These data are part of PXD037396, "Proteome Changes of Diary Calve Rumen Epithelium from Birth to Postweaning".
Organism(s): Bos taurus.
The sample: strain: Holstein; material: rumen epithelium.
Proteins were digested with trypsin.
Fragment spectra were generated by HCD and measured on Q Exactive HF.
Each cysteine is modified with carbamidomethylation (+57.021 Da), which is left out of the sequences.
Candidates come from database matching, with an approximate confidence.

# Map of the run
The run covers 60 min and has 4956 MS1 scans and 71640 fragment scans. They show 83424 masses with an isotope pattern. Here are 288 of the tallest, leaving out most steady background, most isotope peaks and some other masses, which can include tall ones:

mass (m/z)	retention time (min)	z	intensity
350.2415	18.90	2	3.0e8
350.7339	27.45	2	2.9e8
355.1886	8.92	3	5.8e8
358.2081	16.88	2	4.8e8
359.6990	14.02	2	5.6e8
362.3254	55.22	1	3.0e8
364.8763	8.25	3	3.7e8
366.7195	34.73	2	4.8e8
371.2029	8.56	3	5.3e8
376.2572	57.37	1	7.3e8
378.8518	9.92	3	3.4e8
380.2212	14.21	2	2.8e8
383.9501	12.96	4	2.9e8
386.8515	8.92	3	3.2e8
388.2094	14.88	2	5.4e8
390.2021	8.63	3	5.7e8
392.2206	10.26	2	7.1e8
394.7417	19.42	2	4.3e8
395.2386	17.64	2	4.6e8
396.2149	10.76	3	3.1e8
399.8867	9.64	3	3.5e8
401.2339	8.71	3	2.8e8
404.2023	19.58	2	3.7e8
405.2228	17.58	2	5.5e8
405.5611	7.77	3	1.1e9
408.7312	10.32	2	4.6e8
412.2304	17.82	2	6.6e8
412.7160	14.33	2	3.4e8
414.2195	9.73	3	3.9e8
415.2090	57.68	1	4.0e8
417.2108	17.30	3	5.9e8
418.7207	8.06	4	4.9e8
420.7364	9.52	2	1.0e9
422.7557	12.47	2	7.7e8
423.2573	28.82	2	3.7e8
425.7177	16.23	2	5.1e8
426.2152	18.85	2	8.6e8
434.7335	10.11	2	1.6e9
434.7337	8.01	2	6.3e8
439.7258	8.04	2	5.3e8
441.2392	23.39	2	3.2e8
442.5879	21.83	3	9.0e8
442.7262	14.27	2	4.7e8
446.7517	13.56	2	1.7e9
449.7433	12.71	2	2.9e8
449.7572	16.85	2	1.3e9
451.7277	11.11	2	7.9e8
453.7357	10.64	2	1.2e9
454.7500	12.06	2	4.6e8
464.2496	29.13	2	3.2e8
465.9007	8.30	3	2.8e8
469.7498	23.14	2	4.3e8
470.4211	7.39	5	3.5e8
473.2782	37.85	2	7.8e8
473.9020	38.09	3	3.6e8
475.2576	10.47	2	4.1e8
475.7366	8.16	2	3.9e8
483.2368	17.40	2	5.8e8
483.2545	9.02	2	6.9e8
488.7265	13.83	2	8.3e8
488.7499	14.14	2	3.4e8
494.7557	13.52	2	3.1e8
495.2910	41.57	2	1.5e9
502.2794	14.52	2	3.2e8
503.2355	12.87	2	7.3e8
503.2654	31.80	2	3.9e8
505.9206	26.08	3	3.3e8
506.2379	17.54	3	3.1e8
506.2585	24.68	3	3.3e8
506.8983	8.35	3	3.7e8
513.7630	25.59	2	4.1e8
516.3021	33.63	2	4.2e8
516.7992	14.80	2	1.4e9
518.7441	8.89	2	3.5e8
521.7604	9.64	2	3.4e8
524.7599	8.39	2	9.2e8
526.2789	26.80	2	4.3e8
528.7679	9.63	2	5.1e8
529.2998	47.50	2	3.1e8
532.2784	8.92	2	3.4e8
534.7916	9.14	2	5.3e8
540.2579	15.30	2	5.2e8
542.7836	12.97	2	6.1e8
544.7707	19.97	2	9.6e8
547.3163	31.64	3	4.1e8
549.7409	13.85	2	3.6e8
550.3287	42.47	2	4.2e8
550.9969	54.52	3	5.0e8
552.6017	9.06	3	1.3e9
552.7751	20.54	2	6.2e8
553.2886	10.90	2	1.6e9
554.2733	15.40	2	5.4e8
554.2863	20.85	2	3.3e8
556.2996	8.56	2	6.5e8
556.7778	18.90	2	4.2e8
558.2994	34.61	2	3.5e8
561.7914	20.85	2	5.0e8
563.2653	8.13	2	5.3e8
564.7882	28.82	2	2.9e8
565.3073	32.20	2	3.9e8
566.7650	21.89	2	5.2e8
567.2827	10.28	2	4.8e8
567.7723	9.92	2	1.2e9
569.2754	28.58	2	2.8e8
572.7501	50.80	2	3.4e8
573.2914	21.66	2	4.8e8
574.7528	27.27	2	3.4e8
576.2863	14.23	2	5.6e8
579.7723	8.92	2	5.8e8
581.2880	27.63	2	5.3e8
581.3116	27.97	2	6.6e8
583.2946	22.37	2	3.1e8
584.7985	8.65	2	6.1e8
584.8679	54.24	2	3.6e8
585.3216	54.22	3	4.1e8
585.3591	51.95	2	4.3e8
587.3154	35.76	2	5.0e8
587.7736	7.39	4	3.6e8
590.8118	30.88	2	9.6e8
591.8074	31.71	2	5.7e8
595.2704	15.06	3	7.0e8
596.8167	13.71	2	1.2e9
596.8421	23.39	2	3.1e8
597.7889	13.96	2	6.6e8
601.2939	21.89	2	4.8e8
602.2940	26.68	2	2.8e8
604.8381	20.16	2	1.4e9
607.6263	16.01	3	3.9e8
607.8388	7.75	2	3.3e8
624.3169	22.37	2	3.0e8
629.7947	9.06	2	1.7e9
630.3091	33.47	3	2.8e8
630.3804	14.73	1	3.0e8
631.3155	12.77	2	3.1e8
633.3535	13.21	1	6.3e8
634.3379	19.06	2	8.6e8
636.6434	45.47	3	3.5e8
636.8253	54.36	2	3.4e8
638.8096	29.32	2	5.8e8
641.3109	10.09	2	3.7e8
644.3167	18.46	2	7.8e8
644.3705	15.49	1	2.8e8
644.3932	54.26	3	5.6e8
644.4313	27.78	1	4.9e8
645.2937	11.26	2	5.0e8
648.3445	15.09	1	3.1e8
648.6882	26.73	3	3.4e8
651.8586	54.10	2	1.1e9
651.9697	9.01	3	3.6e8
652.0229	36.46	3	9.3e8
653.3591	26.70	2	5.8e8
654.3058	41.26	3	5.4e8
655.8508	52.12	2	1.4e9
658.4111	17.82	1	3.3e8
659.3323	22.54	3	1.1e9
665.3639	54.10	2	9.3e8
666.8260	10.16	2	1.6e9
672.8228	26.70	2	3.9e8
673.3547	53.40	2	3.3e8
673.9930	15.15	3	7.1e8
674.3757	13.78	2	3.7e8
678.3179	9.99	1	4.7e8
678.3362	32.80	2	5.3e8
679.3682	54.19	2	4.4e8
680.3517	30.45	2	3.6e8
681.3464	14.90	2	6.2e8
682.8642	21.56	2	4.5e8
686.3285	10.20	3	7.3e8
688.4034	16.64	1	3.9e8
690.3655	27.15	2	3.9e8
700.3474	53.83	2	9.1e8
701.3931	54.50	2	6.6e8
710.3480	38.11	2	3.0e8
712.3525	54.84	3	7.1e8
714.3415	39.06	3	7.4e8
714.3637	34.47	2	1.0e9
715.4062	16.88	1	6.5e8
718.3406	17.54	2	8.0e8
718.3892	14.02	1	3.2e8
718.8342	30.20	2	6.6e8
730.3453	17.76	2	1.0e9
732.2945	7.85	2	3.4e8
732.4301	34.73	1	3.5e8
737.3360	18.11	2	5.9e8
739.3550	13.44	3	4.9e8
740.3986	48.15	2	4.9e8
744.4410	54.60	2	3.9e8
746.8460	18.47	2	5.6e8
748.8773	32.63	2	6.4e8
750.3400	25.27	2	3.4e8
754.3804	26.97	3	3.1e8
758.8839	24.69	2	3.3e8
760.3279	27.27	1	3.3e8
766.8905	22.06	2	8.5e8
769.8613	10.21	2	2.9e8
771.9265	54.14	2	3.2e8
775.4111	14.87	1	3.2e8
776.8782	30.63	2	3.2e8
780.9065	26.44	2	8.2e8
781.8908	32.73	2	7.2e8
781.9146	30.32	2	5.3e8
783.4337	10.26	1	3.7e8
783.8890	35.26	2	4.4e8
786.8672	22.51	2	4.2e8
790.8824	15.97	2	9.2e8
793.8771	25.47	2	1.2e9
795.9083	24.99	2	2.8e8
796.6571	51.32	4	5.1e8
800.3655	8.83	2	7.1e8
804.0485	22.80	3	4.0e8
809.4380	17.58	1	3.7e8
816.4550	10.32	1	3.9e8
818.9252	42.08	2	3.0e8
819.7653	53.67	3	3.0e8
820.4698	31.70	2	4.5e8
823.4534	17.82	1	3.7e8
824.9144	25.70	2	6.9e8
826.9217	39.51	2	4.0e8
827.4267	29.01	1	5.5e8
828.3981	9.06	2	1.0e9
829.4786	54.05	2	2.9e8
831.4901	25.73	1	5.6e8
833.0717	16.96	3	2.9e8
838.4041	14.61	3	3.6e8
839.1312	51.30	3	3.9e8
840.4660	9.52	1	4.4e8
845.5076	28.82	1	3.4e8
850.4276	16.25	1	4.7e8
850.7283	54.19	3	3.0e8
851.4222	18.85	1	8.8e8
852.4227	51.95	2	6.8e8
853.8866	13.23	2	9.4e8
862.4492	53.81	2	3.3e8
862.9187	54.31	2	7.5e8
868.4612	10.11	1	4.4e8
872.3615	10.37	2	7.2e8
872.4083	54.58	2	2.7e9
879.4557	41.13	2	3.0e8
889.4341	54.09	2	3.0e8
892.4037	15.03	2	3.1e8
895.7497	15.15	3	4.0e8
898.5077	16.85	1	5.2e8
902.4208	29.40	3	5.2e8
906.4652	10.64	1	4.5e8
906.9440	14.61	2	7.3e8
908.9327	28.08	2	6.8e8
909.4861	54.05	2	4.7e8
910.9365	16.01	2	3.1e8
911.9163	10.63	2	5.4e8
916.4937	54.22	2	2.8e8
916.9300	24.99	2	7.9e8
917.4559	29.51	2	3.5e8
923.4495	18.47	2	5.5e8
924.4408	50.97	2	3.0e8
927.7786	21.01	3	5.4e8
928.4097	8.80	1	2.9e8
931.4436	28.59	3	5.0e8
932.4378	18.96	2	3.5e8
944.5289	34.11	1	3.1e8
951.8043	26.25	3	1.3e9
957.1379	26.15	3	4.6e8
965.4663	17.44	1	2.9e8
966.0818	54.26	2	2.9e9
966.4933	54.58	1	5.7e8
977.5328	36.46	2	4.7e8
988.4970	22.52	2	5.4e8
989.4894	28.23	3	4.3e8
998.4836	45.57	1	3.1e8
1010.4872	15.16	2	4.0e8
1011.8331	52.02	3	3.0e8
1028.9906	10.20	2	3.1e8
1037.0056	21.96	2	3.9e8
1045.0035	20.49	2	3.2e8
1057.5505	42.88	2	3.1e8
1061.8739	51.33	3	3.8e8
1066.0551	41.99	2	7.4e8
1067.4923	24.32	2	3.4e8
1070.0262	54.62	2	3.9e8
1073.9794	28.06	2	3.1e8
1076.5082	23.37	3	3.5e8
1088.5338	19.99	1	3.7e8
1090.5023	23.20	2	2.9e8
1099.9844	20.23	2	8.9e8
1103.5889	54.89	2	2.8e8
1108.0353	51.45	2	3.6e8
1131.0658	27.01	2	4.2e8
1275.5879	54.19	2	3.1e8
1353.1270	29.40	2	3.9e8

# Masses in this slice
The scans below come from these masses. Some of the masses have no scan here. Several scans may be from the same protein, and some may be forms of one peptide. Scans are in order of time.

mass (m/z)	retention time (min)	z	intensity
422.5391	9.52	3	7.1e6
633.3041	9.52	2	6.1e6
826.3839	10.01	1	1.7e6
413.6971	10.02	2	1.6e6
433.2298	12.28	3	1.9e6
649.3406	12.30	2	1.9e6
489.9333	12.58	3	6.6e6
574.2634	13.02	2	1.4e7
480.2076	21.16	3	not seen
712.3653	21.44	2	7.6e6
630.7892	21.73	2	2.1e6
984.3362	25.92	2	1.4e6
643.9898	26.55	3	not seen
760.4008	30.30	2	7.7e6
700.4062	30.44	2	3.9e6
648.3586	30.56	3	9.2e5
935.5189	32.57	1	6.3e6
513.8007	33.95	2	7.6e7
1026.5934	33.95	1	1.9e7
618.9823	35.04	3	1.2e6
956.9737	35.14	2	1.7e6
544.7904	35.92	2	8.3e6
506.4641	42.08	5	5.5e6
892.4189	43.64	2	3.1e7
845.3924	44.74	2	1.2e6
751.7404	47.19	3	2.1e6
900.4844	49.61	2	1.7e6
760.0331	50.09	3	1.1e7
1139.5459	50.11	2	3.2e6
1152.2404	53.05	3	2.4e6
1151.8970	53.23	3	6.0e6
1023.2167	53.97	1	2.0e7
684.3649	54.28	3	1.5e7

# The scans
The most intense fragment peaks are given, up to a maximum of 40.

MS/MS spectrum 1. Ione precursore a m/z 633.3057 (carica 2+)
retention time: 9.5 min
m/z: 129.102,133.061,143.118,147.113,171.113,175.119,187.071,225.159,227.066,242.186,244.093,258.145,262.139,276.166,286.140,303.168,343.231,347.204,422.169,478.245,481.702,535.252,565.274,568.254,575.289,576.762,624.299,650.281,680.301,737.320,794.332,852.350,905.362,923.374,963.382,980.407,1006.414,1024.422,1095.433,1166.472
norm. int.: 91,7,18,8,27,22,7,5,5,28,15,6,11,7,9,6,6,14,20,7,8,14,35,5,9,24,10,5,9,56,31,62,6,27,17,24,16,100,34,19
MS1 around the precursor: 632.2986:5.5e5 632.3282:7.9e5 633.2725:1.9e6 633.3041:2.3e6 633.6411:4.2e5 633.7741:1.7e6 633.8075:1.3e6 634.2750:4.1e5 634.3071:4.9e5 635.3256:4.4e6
Top candidate: LKTEGSDLCDK
Conf.: 99%
Close rivals: none
Peak identities: y1 +K 147.113; y2 +D 262.139; y3 +C 422.169; y4 +L 535.252; y5 +D 650.281; y7 +GS 794.332; y8 +E 923.374; y9 +T 1024.422; y10²⁺ +K 576.762; b2 +LK 242.186; b3 +T 343.231; y1-H2O 129.102; y8-H2O 905.362; y9-H2O 1006.414; y10-NH3²⁺ 568.254; b2-NH3 225.159; parent-H2O²⁺ 624.299; EG internal 187.071

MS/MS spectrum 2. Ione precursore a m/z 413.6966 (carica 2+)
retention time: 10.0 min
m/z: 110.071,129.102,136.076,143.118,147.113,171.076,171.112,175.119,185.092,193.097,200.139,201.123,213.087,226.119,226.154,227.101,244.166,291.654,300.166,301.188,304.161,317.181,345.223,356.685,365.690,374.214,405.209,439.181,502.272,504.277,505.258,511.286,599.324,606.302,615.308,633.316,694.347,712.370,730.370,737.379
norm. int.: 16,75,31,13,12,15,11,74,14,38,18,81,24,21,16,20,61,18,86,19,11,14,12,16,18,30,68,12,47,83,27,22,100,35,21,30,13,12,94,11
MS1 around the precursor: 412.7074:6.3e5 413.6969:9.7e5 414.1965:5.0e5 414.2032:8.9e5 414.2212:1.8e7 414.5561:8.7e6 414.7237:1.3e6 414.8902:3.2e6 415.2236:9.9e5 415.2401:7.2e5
Top candidate: GYTCVAR
Conf.: 95%
Close rivals: none
Peak identities: y1 +R 175.119; y3 +VA 345.223; y4 +C 505.258; y5 +T 606.302; a2 193.097; imm Y 136.076

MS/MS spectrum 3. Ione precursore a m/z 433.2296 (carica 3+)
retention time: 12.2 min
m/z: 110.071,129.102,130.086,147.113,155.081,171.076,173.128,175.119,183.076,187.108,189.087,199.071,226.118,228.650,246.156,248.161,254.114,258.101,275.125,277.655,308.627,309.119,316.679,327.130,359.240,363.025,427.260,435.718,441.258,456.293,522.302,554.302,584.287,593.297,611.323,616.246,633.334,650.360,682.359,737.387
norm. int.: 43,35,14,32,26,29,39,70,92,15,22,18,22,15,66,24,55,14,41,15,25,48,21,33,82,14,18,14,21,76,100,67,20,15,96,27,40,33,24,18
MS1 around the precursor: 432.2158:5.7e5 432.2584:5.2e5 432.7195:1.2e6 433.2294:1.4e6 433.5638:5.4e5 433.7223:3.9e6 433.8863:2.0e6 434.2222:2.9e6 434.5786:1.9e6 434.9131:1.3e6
Top candidate: LQVSHQEDITK
Conf.: 90%
Close rivals: none
Peak identities: y1 +K 147.113; y2 +T 248.161; y7²⁺ 435.718; y1-H2O 129.102; y1-NH3 130.086; y10-NH3²⁺ 584.287; imm H 110.071

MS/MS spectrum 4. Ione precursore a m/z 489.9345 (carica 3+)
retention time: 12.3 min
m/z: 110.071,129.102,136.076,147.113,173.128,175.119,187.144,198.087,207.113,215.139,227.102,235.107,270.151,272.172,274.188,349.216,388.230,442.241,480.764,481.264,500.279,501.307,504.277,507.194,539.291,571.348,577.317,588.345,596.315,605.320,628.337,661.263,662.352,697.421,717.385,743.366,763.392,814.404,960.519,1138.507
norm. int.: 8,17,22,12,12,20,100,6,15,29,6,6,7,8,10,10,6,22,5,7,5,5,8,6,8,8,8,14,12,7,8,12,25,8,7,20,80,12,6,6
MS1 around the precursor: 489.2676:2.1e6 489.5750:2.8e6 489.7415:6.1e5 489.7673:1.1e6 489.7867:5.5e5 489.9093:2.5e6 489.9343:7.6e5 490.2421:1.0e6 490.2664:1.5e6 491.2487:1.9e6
Top candidate: KYVGHSAHVTNVR
Conf.: 80%
Close rivals: something unlisted (20%)
Peak identities: y1 +R 175.119; y2 +V 274.188; y3 +N 388.230; y5 +VT 588.345; y8²⁺ +SAH 442.241; imm H 110.071; imm Y 136.076

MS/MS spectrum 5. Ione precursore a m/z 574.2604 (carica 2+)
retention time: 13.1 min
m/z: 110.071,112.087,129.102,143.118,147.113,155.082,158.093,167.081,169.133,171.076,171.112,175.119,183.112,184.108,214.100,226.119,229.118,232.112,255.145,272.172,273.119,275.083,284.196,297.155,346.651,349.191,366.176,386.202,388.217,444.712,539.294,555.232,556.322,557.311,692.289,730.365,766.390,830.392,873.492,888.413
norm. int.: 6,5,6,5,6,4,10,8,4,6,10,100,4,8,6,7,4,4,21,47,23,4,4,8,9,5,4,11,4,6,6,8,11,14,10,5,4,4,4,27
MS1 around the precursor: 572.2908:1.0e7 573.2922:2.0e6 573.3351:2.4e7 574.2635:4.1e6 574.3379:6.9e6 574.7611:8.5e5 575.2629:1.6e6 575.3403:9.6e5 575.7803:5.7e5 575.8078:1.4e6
Top candidate: QMPVHYGCR
Conf.: 95%
Close rivals: none
Peak identities: y1 +R 175.119; y4 +YGC 555.232; y5 +H 692.289; y5²⁺ 346.651; y7 +PV 888.413; y7²⁺ 444.712; y1-NH3 158.093; a2 232.112; imm H 110.071; imm R-NH3 112.087

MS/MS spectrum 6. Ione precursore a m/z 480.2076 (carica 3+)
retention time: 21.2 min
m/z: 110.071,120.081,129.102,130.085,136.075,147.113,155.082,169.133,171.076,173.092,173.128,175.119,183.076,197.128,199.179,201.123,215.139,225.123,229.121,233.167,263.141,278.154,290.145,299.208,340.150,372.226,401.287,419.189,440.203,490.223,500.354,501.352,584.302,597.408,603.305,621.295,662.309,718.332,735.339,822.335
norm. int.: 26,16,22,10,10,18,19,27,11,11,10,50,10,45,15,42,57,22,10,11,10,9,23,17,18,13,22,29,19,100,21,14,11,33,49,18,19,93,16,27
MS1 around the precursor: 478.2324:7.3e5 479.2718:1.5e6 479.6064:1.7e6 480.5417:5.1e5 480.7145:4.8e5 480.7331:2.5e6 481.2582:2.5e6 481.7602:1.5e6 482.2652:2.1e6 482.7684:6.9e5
Top candidate: EASTDICAFCHK
Conf.: 90%
Close rivals: none
Peak identities: y1 +K 147.113; y5 662.309; y6 +C 822.335; y1-H2O 129.102; y1-NH3 130.085; b2-H2O 183.076; a2 173.092; imm H 110.071; imm F 120.081

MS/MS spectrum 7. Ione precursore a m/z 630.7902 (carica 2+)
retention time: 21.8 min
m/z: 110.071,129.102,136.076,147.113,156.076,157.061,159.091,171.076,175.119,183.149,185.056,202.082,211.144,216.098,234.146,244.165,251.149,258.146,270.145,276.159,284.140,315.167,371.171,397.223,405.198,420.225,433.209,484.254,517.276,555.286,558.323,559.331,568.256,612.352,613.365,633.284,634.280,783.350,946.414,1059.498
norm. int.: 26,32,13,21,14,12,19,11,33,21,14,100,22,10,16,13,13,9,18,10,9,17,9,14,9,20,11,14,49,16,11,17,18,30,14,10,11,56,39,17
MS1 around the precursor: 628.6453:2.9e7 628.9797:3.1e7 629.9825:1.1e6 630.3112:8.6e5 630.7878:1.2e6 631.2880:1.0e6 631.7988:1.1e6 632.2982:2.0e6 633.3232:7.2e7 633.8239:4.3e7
Top candidate: SNLYSQYEEK
Conf.: 99%
Close rivals: none
Peak identities: y1 +K 147.113; y3 +EE 405.198; y4 +Y 568.256; y6 +SQ 783.350; y7 +Y 946.414; y8 +L 1059.498; b2 +SN 202.082; b3 +L 315.167; y1-H2O 129.102; y2-H2O 258.146; b2-NH3 185.056; imm Y 136.076

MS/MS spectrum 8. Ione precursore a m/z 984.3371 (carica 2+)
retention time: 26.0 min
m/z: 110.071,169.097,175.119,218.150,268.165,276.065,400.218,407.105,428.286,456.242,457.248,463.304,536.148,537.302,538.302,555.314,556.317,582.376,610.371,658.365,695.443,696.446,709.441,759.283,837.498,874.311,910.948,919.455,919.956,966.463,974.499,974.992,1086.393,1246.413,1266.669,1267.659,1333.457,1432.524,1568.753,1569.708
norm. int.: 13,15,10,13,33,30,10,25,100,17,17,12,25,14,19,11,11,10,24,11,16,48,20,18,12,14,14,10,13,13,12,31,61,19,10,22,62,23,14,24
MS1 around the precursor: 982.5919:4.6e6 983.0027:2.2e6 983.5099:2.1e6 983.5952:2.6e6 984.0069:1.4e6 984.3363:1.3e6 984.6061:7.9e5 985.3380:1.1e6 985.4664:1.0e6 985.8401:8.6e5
Top candidate: CDMEVSCPDDYTCCR
Conf.: 99%
Close rivals: none
Peak identities: y1 +R 175.119; y5 759.283; y6 +D 874.311; y8 +PD 1086.393; y9 +C 1246.413; y10 +S 1333.457; y11 +V 1432.524; b2 +CD 276.065; b3 +M 407.105; b4 +E 536.148

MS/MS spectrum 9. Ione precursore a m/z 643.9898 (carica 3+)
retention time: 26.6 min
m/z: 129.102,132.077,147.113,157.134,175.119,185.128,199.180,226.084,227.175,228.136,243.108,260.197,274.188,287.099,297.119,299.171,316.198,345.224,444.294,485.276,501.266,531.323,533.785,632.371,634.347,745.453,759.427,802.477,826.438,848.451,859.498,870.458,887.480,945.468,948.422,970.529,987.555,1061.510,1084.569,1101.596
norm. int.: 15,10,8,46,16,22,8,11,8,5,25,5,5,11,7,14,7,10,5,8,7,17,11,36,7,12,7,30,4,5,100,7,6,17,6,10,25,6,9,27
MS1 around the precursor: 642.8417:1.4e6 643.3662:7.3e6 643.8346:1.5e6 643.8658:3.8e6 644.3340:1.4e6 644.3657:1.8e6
Top candidate: QGQIINPSEDPHLPQEK
Conf.: 60%
Close rivals: something unlisted (40%)
Peak identities: y1 +K 147.113; y4 +PQE 501.266; y7 +PHL 848.451; y1-H2O 129.102; y5-NH3²⁺ 299.171; y8-H2O 945.468; b3-NH3 297.119

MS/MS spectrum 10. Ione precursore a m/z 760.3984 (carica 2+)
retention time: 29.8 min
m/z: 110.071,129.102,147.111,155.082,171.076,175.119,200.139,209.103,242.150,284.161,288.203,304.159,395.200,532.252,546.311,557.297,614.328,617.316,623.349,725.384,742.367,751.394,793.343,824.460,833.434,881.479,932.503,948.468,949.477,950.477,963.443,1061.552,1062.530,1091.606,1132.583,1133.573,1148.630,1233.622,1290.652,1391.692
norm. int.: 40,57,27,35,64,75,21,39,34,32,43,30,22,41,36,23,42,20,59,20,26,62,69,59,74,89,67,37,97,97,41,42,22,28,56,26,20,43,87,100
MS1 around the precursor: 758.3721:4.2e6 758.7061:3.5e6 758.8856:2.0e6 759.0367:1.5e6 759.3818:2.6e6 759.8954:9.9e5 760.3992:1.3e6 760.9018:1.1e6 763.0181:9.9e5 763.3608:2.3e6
Top candidate: KTGTAEVSSILEER
Conf.: 99%
Close rivals: none
Peak identities: y1 +R 175.119; y2 +E 304.159; y7 833.434; y8 +V 932.503; y9 +E 1061.552; y10 +A 1132.583; y11 +T 1233.622; y11²⁺ 617.316; y12 +G 1290.652; y13 +T 1391.692; parent-H2O²⁺ 751.394

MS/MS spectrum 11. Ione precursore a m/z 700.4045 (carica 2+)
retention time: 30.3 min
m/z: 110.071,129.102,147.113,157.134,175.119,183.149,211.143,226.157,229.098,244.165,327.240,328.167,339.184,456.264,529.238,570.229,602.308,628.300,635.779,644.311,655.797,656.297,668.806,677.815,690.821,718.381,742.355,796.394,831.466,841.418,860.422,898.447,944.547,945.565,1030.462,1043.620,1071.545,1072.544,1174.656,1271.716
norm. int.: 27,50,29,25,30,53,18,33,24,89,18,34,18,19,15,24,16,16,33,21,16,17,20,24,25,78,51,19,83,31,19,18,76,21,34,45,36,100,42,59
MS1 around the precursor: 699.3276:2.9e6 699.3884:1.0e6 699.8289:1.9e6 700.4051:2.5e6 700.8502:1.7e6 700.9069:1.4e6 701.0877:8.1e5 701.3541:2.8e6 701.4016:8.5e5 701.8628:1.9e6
Top candidate: KPMVILGSSALQR
Conf.: 99%
Close rivals: none
Peak identities: y1 +R 175.119; y7 718.381; y8 +L 831.466; y9 +I 944.547; y10 +V 1043.620; y11 +M 1174.656; y12 +P 1271.716; b2 +KP 226.157; b4 +MV 456.264; b3-H2O 339.184; PMV internal 328.167

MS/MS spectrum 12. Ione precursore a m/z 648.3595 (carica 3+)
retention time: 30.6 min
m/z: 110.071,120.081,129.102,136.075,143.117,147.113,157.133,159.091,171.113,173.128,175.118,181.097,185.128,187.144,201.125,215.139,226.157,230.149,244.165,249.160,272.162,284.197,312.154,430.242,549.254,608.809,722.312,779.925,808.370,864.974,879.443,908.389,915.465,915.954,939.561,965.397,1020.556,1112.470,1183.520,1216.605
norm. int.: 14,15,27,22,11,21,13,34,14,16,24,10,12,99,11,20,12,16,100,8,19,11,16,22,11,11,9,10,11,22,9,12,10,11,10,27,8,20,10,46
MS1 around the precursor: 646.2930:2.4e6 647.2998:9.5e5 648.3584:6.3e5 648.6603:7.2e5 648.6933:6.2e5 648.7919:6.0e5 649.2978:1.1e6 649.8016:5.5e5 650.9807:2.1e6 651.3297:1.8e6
Top candidate: TIGILTKPDLVDKGTEDK
Conf.: 90%
Close rivals: none
Peak identities: y1 +K 147.113; y5 549.254; y11 1216.605; y11²⁺ 608.809; y14²⁺ +LTK 779.925; y16²⁺ +GI 864.974; b2 +TI 215.139; b3 +G 272.162; b9 939.561; y1-H2O 129.102; a2 187.144; a3 244.165; IG-CO internal 143.117; IG internal 171.113; KP internal 226.157; TK internal 230.149; IGI internal 284.197

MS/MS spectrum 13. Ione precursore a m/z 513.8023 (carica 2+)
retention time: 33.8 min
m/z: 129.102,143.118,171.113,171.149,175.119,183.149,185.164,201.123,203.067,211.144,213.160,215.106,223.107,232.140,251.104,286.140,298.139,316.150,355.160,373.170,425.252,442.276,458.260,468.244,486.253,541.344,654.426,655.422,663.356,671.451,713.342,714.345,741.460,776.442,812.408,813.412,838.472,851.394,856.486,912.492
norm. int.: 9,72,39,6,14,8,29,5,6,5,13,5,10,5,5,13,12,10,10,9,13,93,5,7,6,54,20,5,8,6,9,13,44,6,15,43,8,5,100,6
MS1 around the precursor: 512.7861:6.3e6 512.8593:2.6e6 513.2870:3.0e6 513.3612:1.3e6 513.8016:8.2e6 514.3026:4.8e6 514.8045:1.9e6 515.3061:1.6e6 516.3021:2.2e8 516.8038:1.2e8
Top candidate: AVDSLVPIGR
Conf.: 99%
Close rivals: none
Peak identities: y1 +R 175.119; y2 +G 232.140; y4 +PI 442.276; y5 +V 541.344; y6 +L 654.426; y7 +S 741.460; y8 +D 856.486; b2 +AV 171.113; b3 +D 286.140; b4 +S 373.170; b5 +L 486.253; y4-NH3 425.252; y8-H2O 838.472; b4-H2O 355.160; b5-H2O 468.244; a2 143.118; a5 458.260; PI-CO internal 183.149; LV-CO internal 185.164; SL internal 201.123; DS internal 203.067; PI internal 211.144; LV internal 213.160; DSL-H2O internal 298.139; DSL internal 316.150

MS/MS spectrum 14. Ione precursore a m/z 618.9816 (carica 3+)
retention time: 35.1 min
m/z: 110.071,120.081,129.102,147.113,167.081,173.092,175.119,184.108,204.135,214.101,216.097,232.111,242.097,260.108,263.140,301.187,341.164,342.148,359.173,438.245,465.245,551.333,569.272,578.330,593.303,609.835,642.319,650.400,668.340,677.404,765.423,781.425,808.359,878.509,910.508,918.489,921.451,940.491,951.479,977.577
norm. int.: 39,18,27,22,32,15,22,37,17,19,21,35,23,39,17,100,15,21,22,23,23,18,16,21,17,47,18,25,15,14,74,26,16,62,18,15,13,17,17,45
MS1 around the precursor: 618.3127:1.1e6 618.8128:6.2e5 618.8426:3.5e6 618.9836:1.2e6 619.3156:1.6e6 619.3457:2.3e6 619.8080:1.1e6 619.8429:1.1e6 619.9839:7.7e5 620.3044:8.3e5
Top candidate: AGSLKDPLLDDHGDFVR
Conf.: 90%
Close rivals: none
Peak identities: y1 +R 175.119; y5 593.303; y11²⁺ 642.319; b3 +AGS 216.097; b8-NH3 765.423; b9-NH3 878.509; imm H 110.071; imm F 120.081

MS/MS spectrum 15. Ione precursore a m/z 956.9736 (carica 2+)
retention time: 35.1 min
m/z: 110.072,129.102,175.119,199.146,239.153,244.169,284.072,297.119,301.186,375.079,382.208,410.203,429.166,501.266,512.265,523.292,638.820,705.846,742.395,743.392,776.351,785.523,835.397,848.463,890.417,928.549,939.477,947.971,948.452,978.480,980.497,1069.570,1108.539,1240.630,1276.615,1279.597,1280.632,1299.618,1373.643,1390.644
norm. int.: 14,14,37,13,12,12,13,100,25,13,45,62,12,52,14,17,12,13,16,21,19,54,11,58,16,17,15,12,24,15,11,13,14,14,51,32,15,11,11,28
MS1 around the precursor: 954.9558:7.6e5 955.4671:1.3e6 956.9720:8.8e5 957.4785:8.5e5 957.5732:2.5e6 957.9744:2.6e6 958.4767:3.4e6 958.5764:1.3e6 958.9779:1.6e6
Top candidate: [-17.0265]-QGQIINPSEDPHLPQEK
Conf.: 90%
Close rivals: none
Peak identities: y4 501.266; y7 +PHL 848.463; y11 1276.615; y11²⁺ 638.820; y12 +N 1390.644; b3 +[-17.0265]-QGQ 297.119; b4 +I 410.203; b5 +I 523.292; y1-H2O 129.102; y12-NH3 1373.643; a4 382.208; parent-H2O²⁺ 947.971; parent-NH3²⁺ 948.452; imm H 110.072

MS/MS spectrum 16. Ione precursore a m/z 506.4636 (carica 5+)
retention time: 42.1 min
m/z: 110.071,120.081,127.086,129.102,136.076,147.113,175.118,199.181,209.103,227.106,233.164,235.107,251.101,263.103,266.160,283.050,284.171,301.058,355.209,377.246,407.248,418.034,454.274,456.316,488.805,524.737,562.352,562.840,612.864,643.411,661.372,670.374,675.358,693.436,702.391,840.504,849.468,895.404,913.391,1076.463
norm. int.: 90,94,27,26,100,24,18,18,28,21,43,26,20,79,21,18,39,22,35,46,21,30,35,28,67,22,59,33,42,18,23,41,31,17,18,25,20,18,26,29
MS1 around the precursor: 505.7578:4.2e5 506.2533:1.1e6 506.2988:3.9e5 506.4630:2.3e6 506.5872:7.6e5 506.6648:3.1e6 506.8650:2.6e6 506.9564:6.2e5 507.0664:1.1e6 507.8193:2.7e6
Top candidate: GPDELHYTYLDTFGRPVIVAHK
Conf.: 90%
Close rivals: none
Peak identities: y1 +K 147.113; y2 +H 284.171; y3 +A 355.209; y4 +V 454.274; y9²⁺ 488.805; y11²⁺ +TF 612.864; y12²⁺ +D 670.374; b8 913.391; b9 +Y 1076.463; y1-H2O 129.102; y2-H2O 266.160; y12-H2O²⁺ 661.372; b8-H2O 895.404; a2 127.086; AH internal 209.103; imm H 110.071; imm F 120.081; imm Y 136.076

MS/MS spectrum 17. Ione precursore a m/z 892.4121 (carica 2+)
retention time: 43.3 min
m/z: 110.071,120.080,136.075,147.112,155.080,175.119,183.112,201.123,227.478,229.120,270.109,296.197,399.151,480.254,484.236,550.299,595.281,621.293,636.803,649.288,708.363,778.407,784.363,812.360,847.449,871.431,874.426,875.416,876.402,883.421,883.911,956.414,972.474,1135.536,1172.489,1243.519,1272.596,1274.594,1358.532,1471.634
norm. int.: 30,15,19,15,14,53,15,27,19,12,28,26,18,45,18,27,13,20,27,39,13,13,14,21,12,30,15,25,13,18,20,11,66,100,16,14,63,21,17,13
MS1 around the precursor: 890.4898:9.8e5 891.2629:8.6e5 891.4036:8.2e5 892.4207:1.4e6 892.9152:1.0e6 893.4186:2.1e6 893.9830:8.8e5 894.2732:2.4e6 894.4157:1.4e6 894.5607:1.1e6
Top candidate: GPDELHYTYLDTFGR
Conf.: 99%
Close rivals: none
Peak identities: y1 +R 175.119; y4 +TFG 480.254; y5 +D 595.281; y6 +L 708.363; y7 +Y 871.431; y8 +T 972.474; y9 +Y 1135.536; y10 +H 1272.596; y10²⁺ 636.803; b2 +GP 155.080; b3 +D 270.109; b4 +E 399.151; b6 +LH 649.288; b7 +Y 812.360; a6 621.293; a7 784.363; parent-H2O²⁺ 883.421; parent-NH3²⁺ 883.911; imm H 110.071; imm F 120.080; imm Y 136.075

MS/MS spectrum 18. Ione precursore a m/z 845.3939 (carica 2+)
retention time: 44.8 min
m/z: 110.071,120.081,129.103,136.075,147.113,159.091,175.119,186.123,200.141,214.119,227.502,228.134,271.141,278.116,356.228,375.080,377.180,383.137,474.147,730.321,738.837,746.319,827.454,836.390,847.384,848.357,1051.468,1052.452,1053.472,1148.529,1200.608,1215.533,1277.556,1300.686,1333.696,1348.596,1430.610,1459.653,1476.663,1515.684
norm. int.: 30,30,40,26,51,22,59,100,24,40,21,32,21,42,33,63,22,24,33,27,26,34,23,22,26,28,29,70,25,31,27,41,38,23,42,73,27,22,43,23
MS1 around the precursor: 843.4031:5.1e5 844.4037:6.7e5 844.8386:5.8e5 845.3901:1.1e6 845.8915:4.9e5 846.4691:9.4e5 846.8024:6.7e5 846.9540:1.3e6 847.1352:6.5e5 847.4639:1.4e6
Top candidate: NVQAEEMVEFSSGLK with a sodium ion in place of a proton (+21.982 Da) (unlocalised)
Conf.: 90%
Close rivals: none
Peak identities: y1 +K 147.113; y10 1148.529; y11 +E 1277.556; y12 +A 1348.596; y13 +Q 1476.663; y13²⁺ 738.837; b2 +NV 214.119; y1-H2O 129.103; y13-NH3 1459.653; y13-NH3²⁺ 730.321; a2 186.123; parent-H2O²⁺ 836.390; VQ-CO internal 200.141; VQ internal 228.134; imm F 120.081

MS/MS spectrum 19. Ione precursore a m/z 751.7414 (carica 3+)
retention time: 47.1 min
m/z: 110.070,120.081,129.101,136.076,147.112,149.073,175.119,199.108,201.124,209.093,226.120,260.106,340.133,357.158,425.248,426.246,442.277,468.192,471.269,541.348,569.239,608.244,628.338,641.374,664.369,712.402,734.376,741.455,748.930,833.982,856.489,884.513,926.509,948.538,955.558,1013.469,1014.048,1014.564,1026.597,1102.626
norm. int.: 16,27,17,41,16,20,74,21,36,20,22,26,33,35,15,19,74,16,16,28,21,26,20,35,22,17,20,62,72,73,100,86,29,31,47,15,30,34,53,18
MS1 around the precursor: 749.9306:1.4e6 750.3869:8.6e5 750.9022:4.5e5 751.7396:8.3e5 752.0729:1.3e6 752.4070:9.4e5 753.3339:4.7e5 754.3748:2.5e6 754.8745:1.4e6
Top candidate: EPMQTGIKAVDSLVPIGRGQ[+0.9840]R
Conf.: 75%
Close rivals: something unlisted (25%)
Peak identities: y1 +R 175.119; y14²⁺ 748.930; y16²⁺ +GI 833.982; y17²⁺ +T 884.513; y18²⁺ +Q 948.538; y19²⁺ +M 1014.048; b2-H2O 209.093; b3-H2O 340.133; b4-H2O 468.192; b5-H2O 569.239; a2 199.108; PMQ internal 357.158

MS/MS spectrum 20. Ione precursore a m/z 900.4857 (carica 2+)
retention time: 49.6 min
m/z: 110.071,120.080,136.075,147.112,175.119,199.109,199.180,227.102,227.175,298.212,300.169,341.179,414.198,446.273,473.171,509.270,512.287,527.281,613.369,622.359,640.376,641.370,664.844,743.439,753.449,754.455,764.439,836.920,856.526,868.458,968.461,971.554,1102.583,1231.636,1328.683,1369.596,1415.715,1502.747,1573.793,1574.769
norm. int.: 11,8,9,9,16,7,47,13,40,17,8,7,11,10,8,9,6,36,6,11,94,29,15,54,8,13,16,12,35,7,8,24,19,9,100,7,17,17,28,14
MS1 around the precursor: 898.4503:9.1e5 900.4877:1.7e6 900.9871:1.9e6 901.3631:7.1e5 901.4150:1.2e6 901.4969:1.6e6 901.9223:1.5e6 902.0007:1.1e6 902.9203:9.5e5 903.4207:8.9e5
Top candidate: IIASSPEMDLPTVSALR
Conf.: 99%
Close rivals: none
Peak identities: y1 +R 175.119; y4 +SAL 446.273; y7 +PTV 743.439; y8 +L 856.526; y9 +D 971.554; y10 +M 1102.583; y11 +E 1231.636; y12 +P 1328.683; y12²⁺ 664.844; y13 +S 1415.715; y14 +S 1502.747; y15 +A 1573.793; b2 +II 227.175; b3 +A 298.212; a2 199.180; PT internal 199.109; PE internal 227.102; PEMD internal 473.171

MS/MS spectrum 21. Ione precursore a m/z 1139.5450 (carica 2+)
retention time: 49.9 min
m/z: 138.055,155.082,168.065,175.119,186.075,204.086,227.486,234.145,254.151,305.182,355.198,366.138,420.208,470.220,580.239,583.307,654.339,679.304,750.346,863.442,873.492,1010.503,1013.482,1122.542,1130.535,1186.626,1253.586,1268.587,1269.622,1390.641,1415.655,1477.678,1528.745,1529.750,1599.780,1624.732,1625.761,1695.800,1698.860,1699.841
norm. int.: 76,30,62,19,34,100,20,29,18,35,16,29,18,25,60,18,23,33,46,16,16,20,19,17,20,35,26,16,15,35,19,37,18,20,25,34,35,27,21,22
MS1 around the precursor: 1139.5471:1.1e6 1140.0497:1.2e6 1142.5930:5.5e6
Top candidate: GPVTDLAFSHDGAFLAVCDASK
Conf.: 99%
Close rivals: none
Peak identities: y2 +SK 234.145; y3 +A 305.182; y4 +D 420.208; y5 +C 580.239; y6 +V 679.304; y7 +A 750.346; y8 +L 863.442; y9 +F 1010.503; y12 +DGA 1253.586; y13 +H 1390.641; y14 +S 1477.678; y15 +F 1624.732; y16 +A 1695.800; b2 +GP 155.082; b3 +V 254.151; b4 +T 355.198; b5 +D 470.220; b6 +L 583.307; b7 +A 654.339; b13 1268.587; b14 +F 1415.655; b15 +L 1528.745; b16 +A 1599.780; b17 +V 1698.860; b11-H2O 1122.542; parent-H2O²⁺ 1130.535; b15 isotope 1529.750

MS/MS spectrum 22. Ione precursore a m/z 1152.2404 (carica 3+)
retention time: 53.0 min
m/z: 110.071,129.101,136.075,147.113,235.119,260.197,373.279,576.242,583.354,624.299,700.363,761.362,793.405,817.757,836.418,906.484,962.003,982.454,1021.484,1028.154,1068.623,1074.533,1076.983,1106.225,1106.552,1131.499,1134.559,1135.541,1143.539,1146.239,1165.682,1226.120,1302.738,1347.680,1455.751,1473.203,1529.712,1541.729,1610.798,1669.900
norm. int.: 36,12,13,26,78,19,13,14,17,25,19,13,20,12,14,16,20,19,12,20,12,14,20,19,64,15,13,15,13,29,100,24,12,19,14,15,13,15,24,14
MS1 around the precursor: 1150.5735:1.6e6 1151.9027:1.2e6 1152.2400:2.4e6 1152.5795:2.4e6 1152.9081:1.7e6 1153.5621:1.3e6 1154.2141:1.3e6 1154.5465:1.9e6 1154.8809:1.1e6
Top candidate: HPPEDGKPNYLN[+0.9840]CYVYGFHPPQIEIDLLK
Conf.: 40%
Close rivals: HPPEDGKPN[+0.9840]YLNCYVYGFHPPQIEIDLLK (35%); HPPEDGKPNYLNCYVYGFHPPQIEIDLLK as its M+1 isotope (15%); something unlisted (10%)
Peak identities (first sequence): y1 +K 147.113; y2 +L 260.197; y3 +L 373.279; y9 1068.623; y10 +P 1165.682; y10²⁺ 583.354; y11 +H 1302.738; y14 +YGF 1669.900; y22²⁺ 1347.680; y27²⁺ 1610.798; y28³⁺ +P 1106.552; b2 +HP 235.119; b5 +PED 576.242; b7 +GK 761.362; b18²⁺ 1076.983; b26²⁺ 1541.729; y1-H2O 129.101; parent-H2O³⁺ 1146.239; PPEDGK internal 624.299; imm H 110.071; imm Y 136.075

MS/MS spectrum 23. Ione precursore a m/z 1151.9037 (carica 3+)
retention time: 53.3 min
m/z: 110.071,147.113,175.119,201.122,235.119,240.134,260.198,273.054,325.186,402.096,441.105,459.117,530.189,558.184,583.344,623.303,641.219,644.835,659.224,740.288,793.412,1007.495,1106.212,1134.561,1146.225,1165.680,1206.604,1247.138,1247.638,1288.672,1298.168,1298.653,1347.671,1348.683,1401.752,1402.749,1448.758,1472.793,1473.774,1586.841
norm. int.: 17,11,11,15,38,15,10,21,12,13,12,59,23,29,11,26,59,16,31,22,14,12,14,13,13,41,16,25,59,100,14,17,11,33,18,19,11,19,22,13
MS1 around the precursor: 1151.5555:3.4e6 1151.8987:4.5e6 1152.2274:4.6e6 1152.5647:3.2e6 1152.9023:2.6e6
Top candidate: HPPEDGKPNYLNCYVYGFHPPQIEIDLLK
Conf.: 60%
Close rivals: something unlisted (40%)
Peak identities: y1 +K 147.113; y2 +L 260.198; y10 1165.680; y10²⁺ 583.344; y21²⁺ 1298.653; y28³⁺ 1106.212; b2 +HP 235.119; parent-NH3³⁺ 1146.225; imm H 110.071

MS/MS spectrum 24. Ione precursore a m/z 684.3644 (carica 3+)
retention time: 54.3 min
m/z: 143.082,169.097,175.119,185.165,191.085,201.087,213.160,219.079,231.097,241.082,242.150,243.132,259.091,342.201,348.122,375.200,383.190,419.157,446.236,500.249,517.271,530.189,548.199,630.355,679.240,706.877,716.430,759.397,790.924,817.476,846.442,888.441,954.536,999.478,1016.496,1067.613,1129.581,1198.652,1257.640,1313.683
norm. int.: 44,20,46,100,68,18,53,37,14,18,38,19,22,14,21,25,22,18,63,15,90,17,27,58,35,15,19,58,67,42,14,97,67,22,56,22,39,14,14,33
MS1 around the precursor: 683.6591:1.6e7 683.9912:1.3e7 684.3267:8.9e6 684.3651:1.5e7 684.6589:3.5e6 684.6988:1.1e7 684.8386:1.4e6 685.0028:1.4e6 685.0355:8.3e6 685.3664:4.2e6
Top candidate: VLEEPAVDMLHTVTDIIR
Conf.: 99%
Close rivals: none
Peak identities: y1 +R 175.119; y6 716.430; y7 +T 817.476; y8 +H 954.536; y9 +L 1067.613; y10 +M 1198.652; y11 +D 1313.683; y12²⁺ +V 706.877; y14²⁺ +PA 790.924; b2 +VL 213.160; b3 +E 342.201; y15-H2O²⁺ 846.442; b14-H2O²⁺ 759.397; a2 185.165; PAVD internal 383.190

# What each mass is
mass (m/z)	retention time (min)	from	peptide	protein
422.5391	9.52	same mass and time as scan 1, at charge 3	LKTEGSDLCDK	RPN1
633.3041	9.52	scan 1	LKTEGSDLCDK	RPN1
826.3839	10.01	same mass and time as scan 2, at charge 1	GYTCVAR	GRN
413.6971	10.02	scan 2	GYTCVAR	GRN
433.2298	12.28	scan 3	LQVSHQEDITK	IMPA1
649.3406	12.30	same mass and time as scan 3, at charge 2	LQVSHQEDITK	IMPA1
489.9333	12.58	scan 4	KYVGHSAHVTNVR (uncertain)	-
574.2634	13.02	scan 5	QMPVHYGCR	BCKDHA
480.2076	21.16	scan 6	EASTDICAFCHK	FBLIM1
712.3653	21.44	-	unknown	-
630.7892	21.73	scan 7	SNLYSQYEEK	MX1
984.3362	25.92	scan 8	CDMEVSCPDDYTCCR	GRN
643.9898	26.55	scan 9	QGQIINPSEDPHLPQEK (uncertain)	BCKDHA, if the peptide is right
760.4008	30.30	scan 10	KTGTAEVSSILEER	ATP5F1A
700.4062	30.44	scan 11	KPMVILGSSALQR	NDUFS1
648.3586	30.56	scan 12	TIGILTKPDLVDKGTEDK	MX1
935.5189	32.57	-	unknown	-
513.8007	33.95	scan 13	AVDSLVPIGR	ATP5F1A
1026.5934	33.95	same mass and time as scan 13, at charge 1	AVDSLVPIGR	ATP5F1A
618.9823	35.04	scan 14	AGSLKDPLLDDHGDFVR	MYO6
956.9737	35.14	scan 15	[-17.0265]-QGQIINPSEDPHLPQEK	BCKDHA
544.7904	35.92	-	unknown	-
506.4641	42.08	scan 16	GPDELHYTYLDTFGRPVIVAHK	RPN1
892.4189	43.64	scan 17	GPDELHYTYLDTFGR	RPN1
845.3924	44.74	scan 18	NVQAEEMVEFSSGLK with a sodium ion in place of a proton (+21.982 Da) (unlocalised)	ATP5F1A
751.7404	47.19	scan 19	EPMQTGIKAVDSLVPIGRGQ[+0.9840]R (uncertain)	ATP5F1A, if the peptide is right
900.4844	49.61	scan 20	IIASSPEMDLPTVSALR	PYCR2
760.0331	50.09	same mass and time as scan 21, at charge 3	GPVTDLAFSHDGAFLAVCDASK	WDR1
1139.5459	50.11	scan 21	GPVTDLAFSHDGAFLAVCDASK	WDR1
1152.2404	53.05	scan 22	HPPEDGKPNYLN[+0.9840]CYVYGFHPPQIEIDLLK (modification uncertain)	B2M
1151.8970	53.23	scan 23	HPPEDGKPNYLNCYVYGFHPPQIEIDLLK (uncertain)	B2M, if the peptide is right
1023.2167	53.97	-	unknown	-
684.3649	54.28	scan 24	VLEEPAVDMLHTVTDIIR	MX1

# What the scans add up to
- Scans 1, 16 and 17: 3 peptides of Dolichyl-diphosphooligosaccharide--protein glycosyltransferase subunit 1 (RPN1, A0AAA9TFB6). These scans cover residues 487-508 and 632-642 of its 702 residues.
- Scans 2 and 8: 2 peptides of Progranulin (GRN, E1BHY6). These scans cover residues 288-302 and 411-417 of its 597 residues.
- Scans 5 and 15: 2 peptides of 2-oxoisovalerate dehydrogenase subunit alpha, mitochondrial (BCKDHA, P11178). These scans cover residues 95-111 and 200-208 of its 455 residues. Scan 9 may belong here too.
- Scans 7, 12 and 24: 3 peptides of Interferon-induced GTP-binding protein Mx1 (MX1, P79135). These scans cover residues 28-37, 231-248 and 453-470 of its 648 residues.
- Scans 10, 13 and 18: 3 peptides of ATP synthase F(1) complex subunit alpha, mitochondrial (ATP5F1A, P19483). These scans cover residues 45-58, 89-103 and 195-204 of its 553 residues. Scan 19 may belong here too.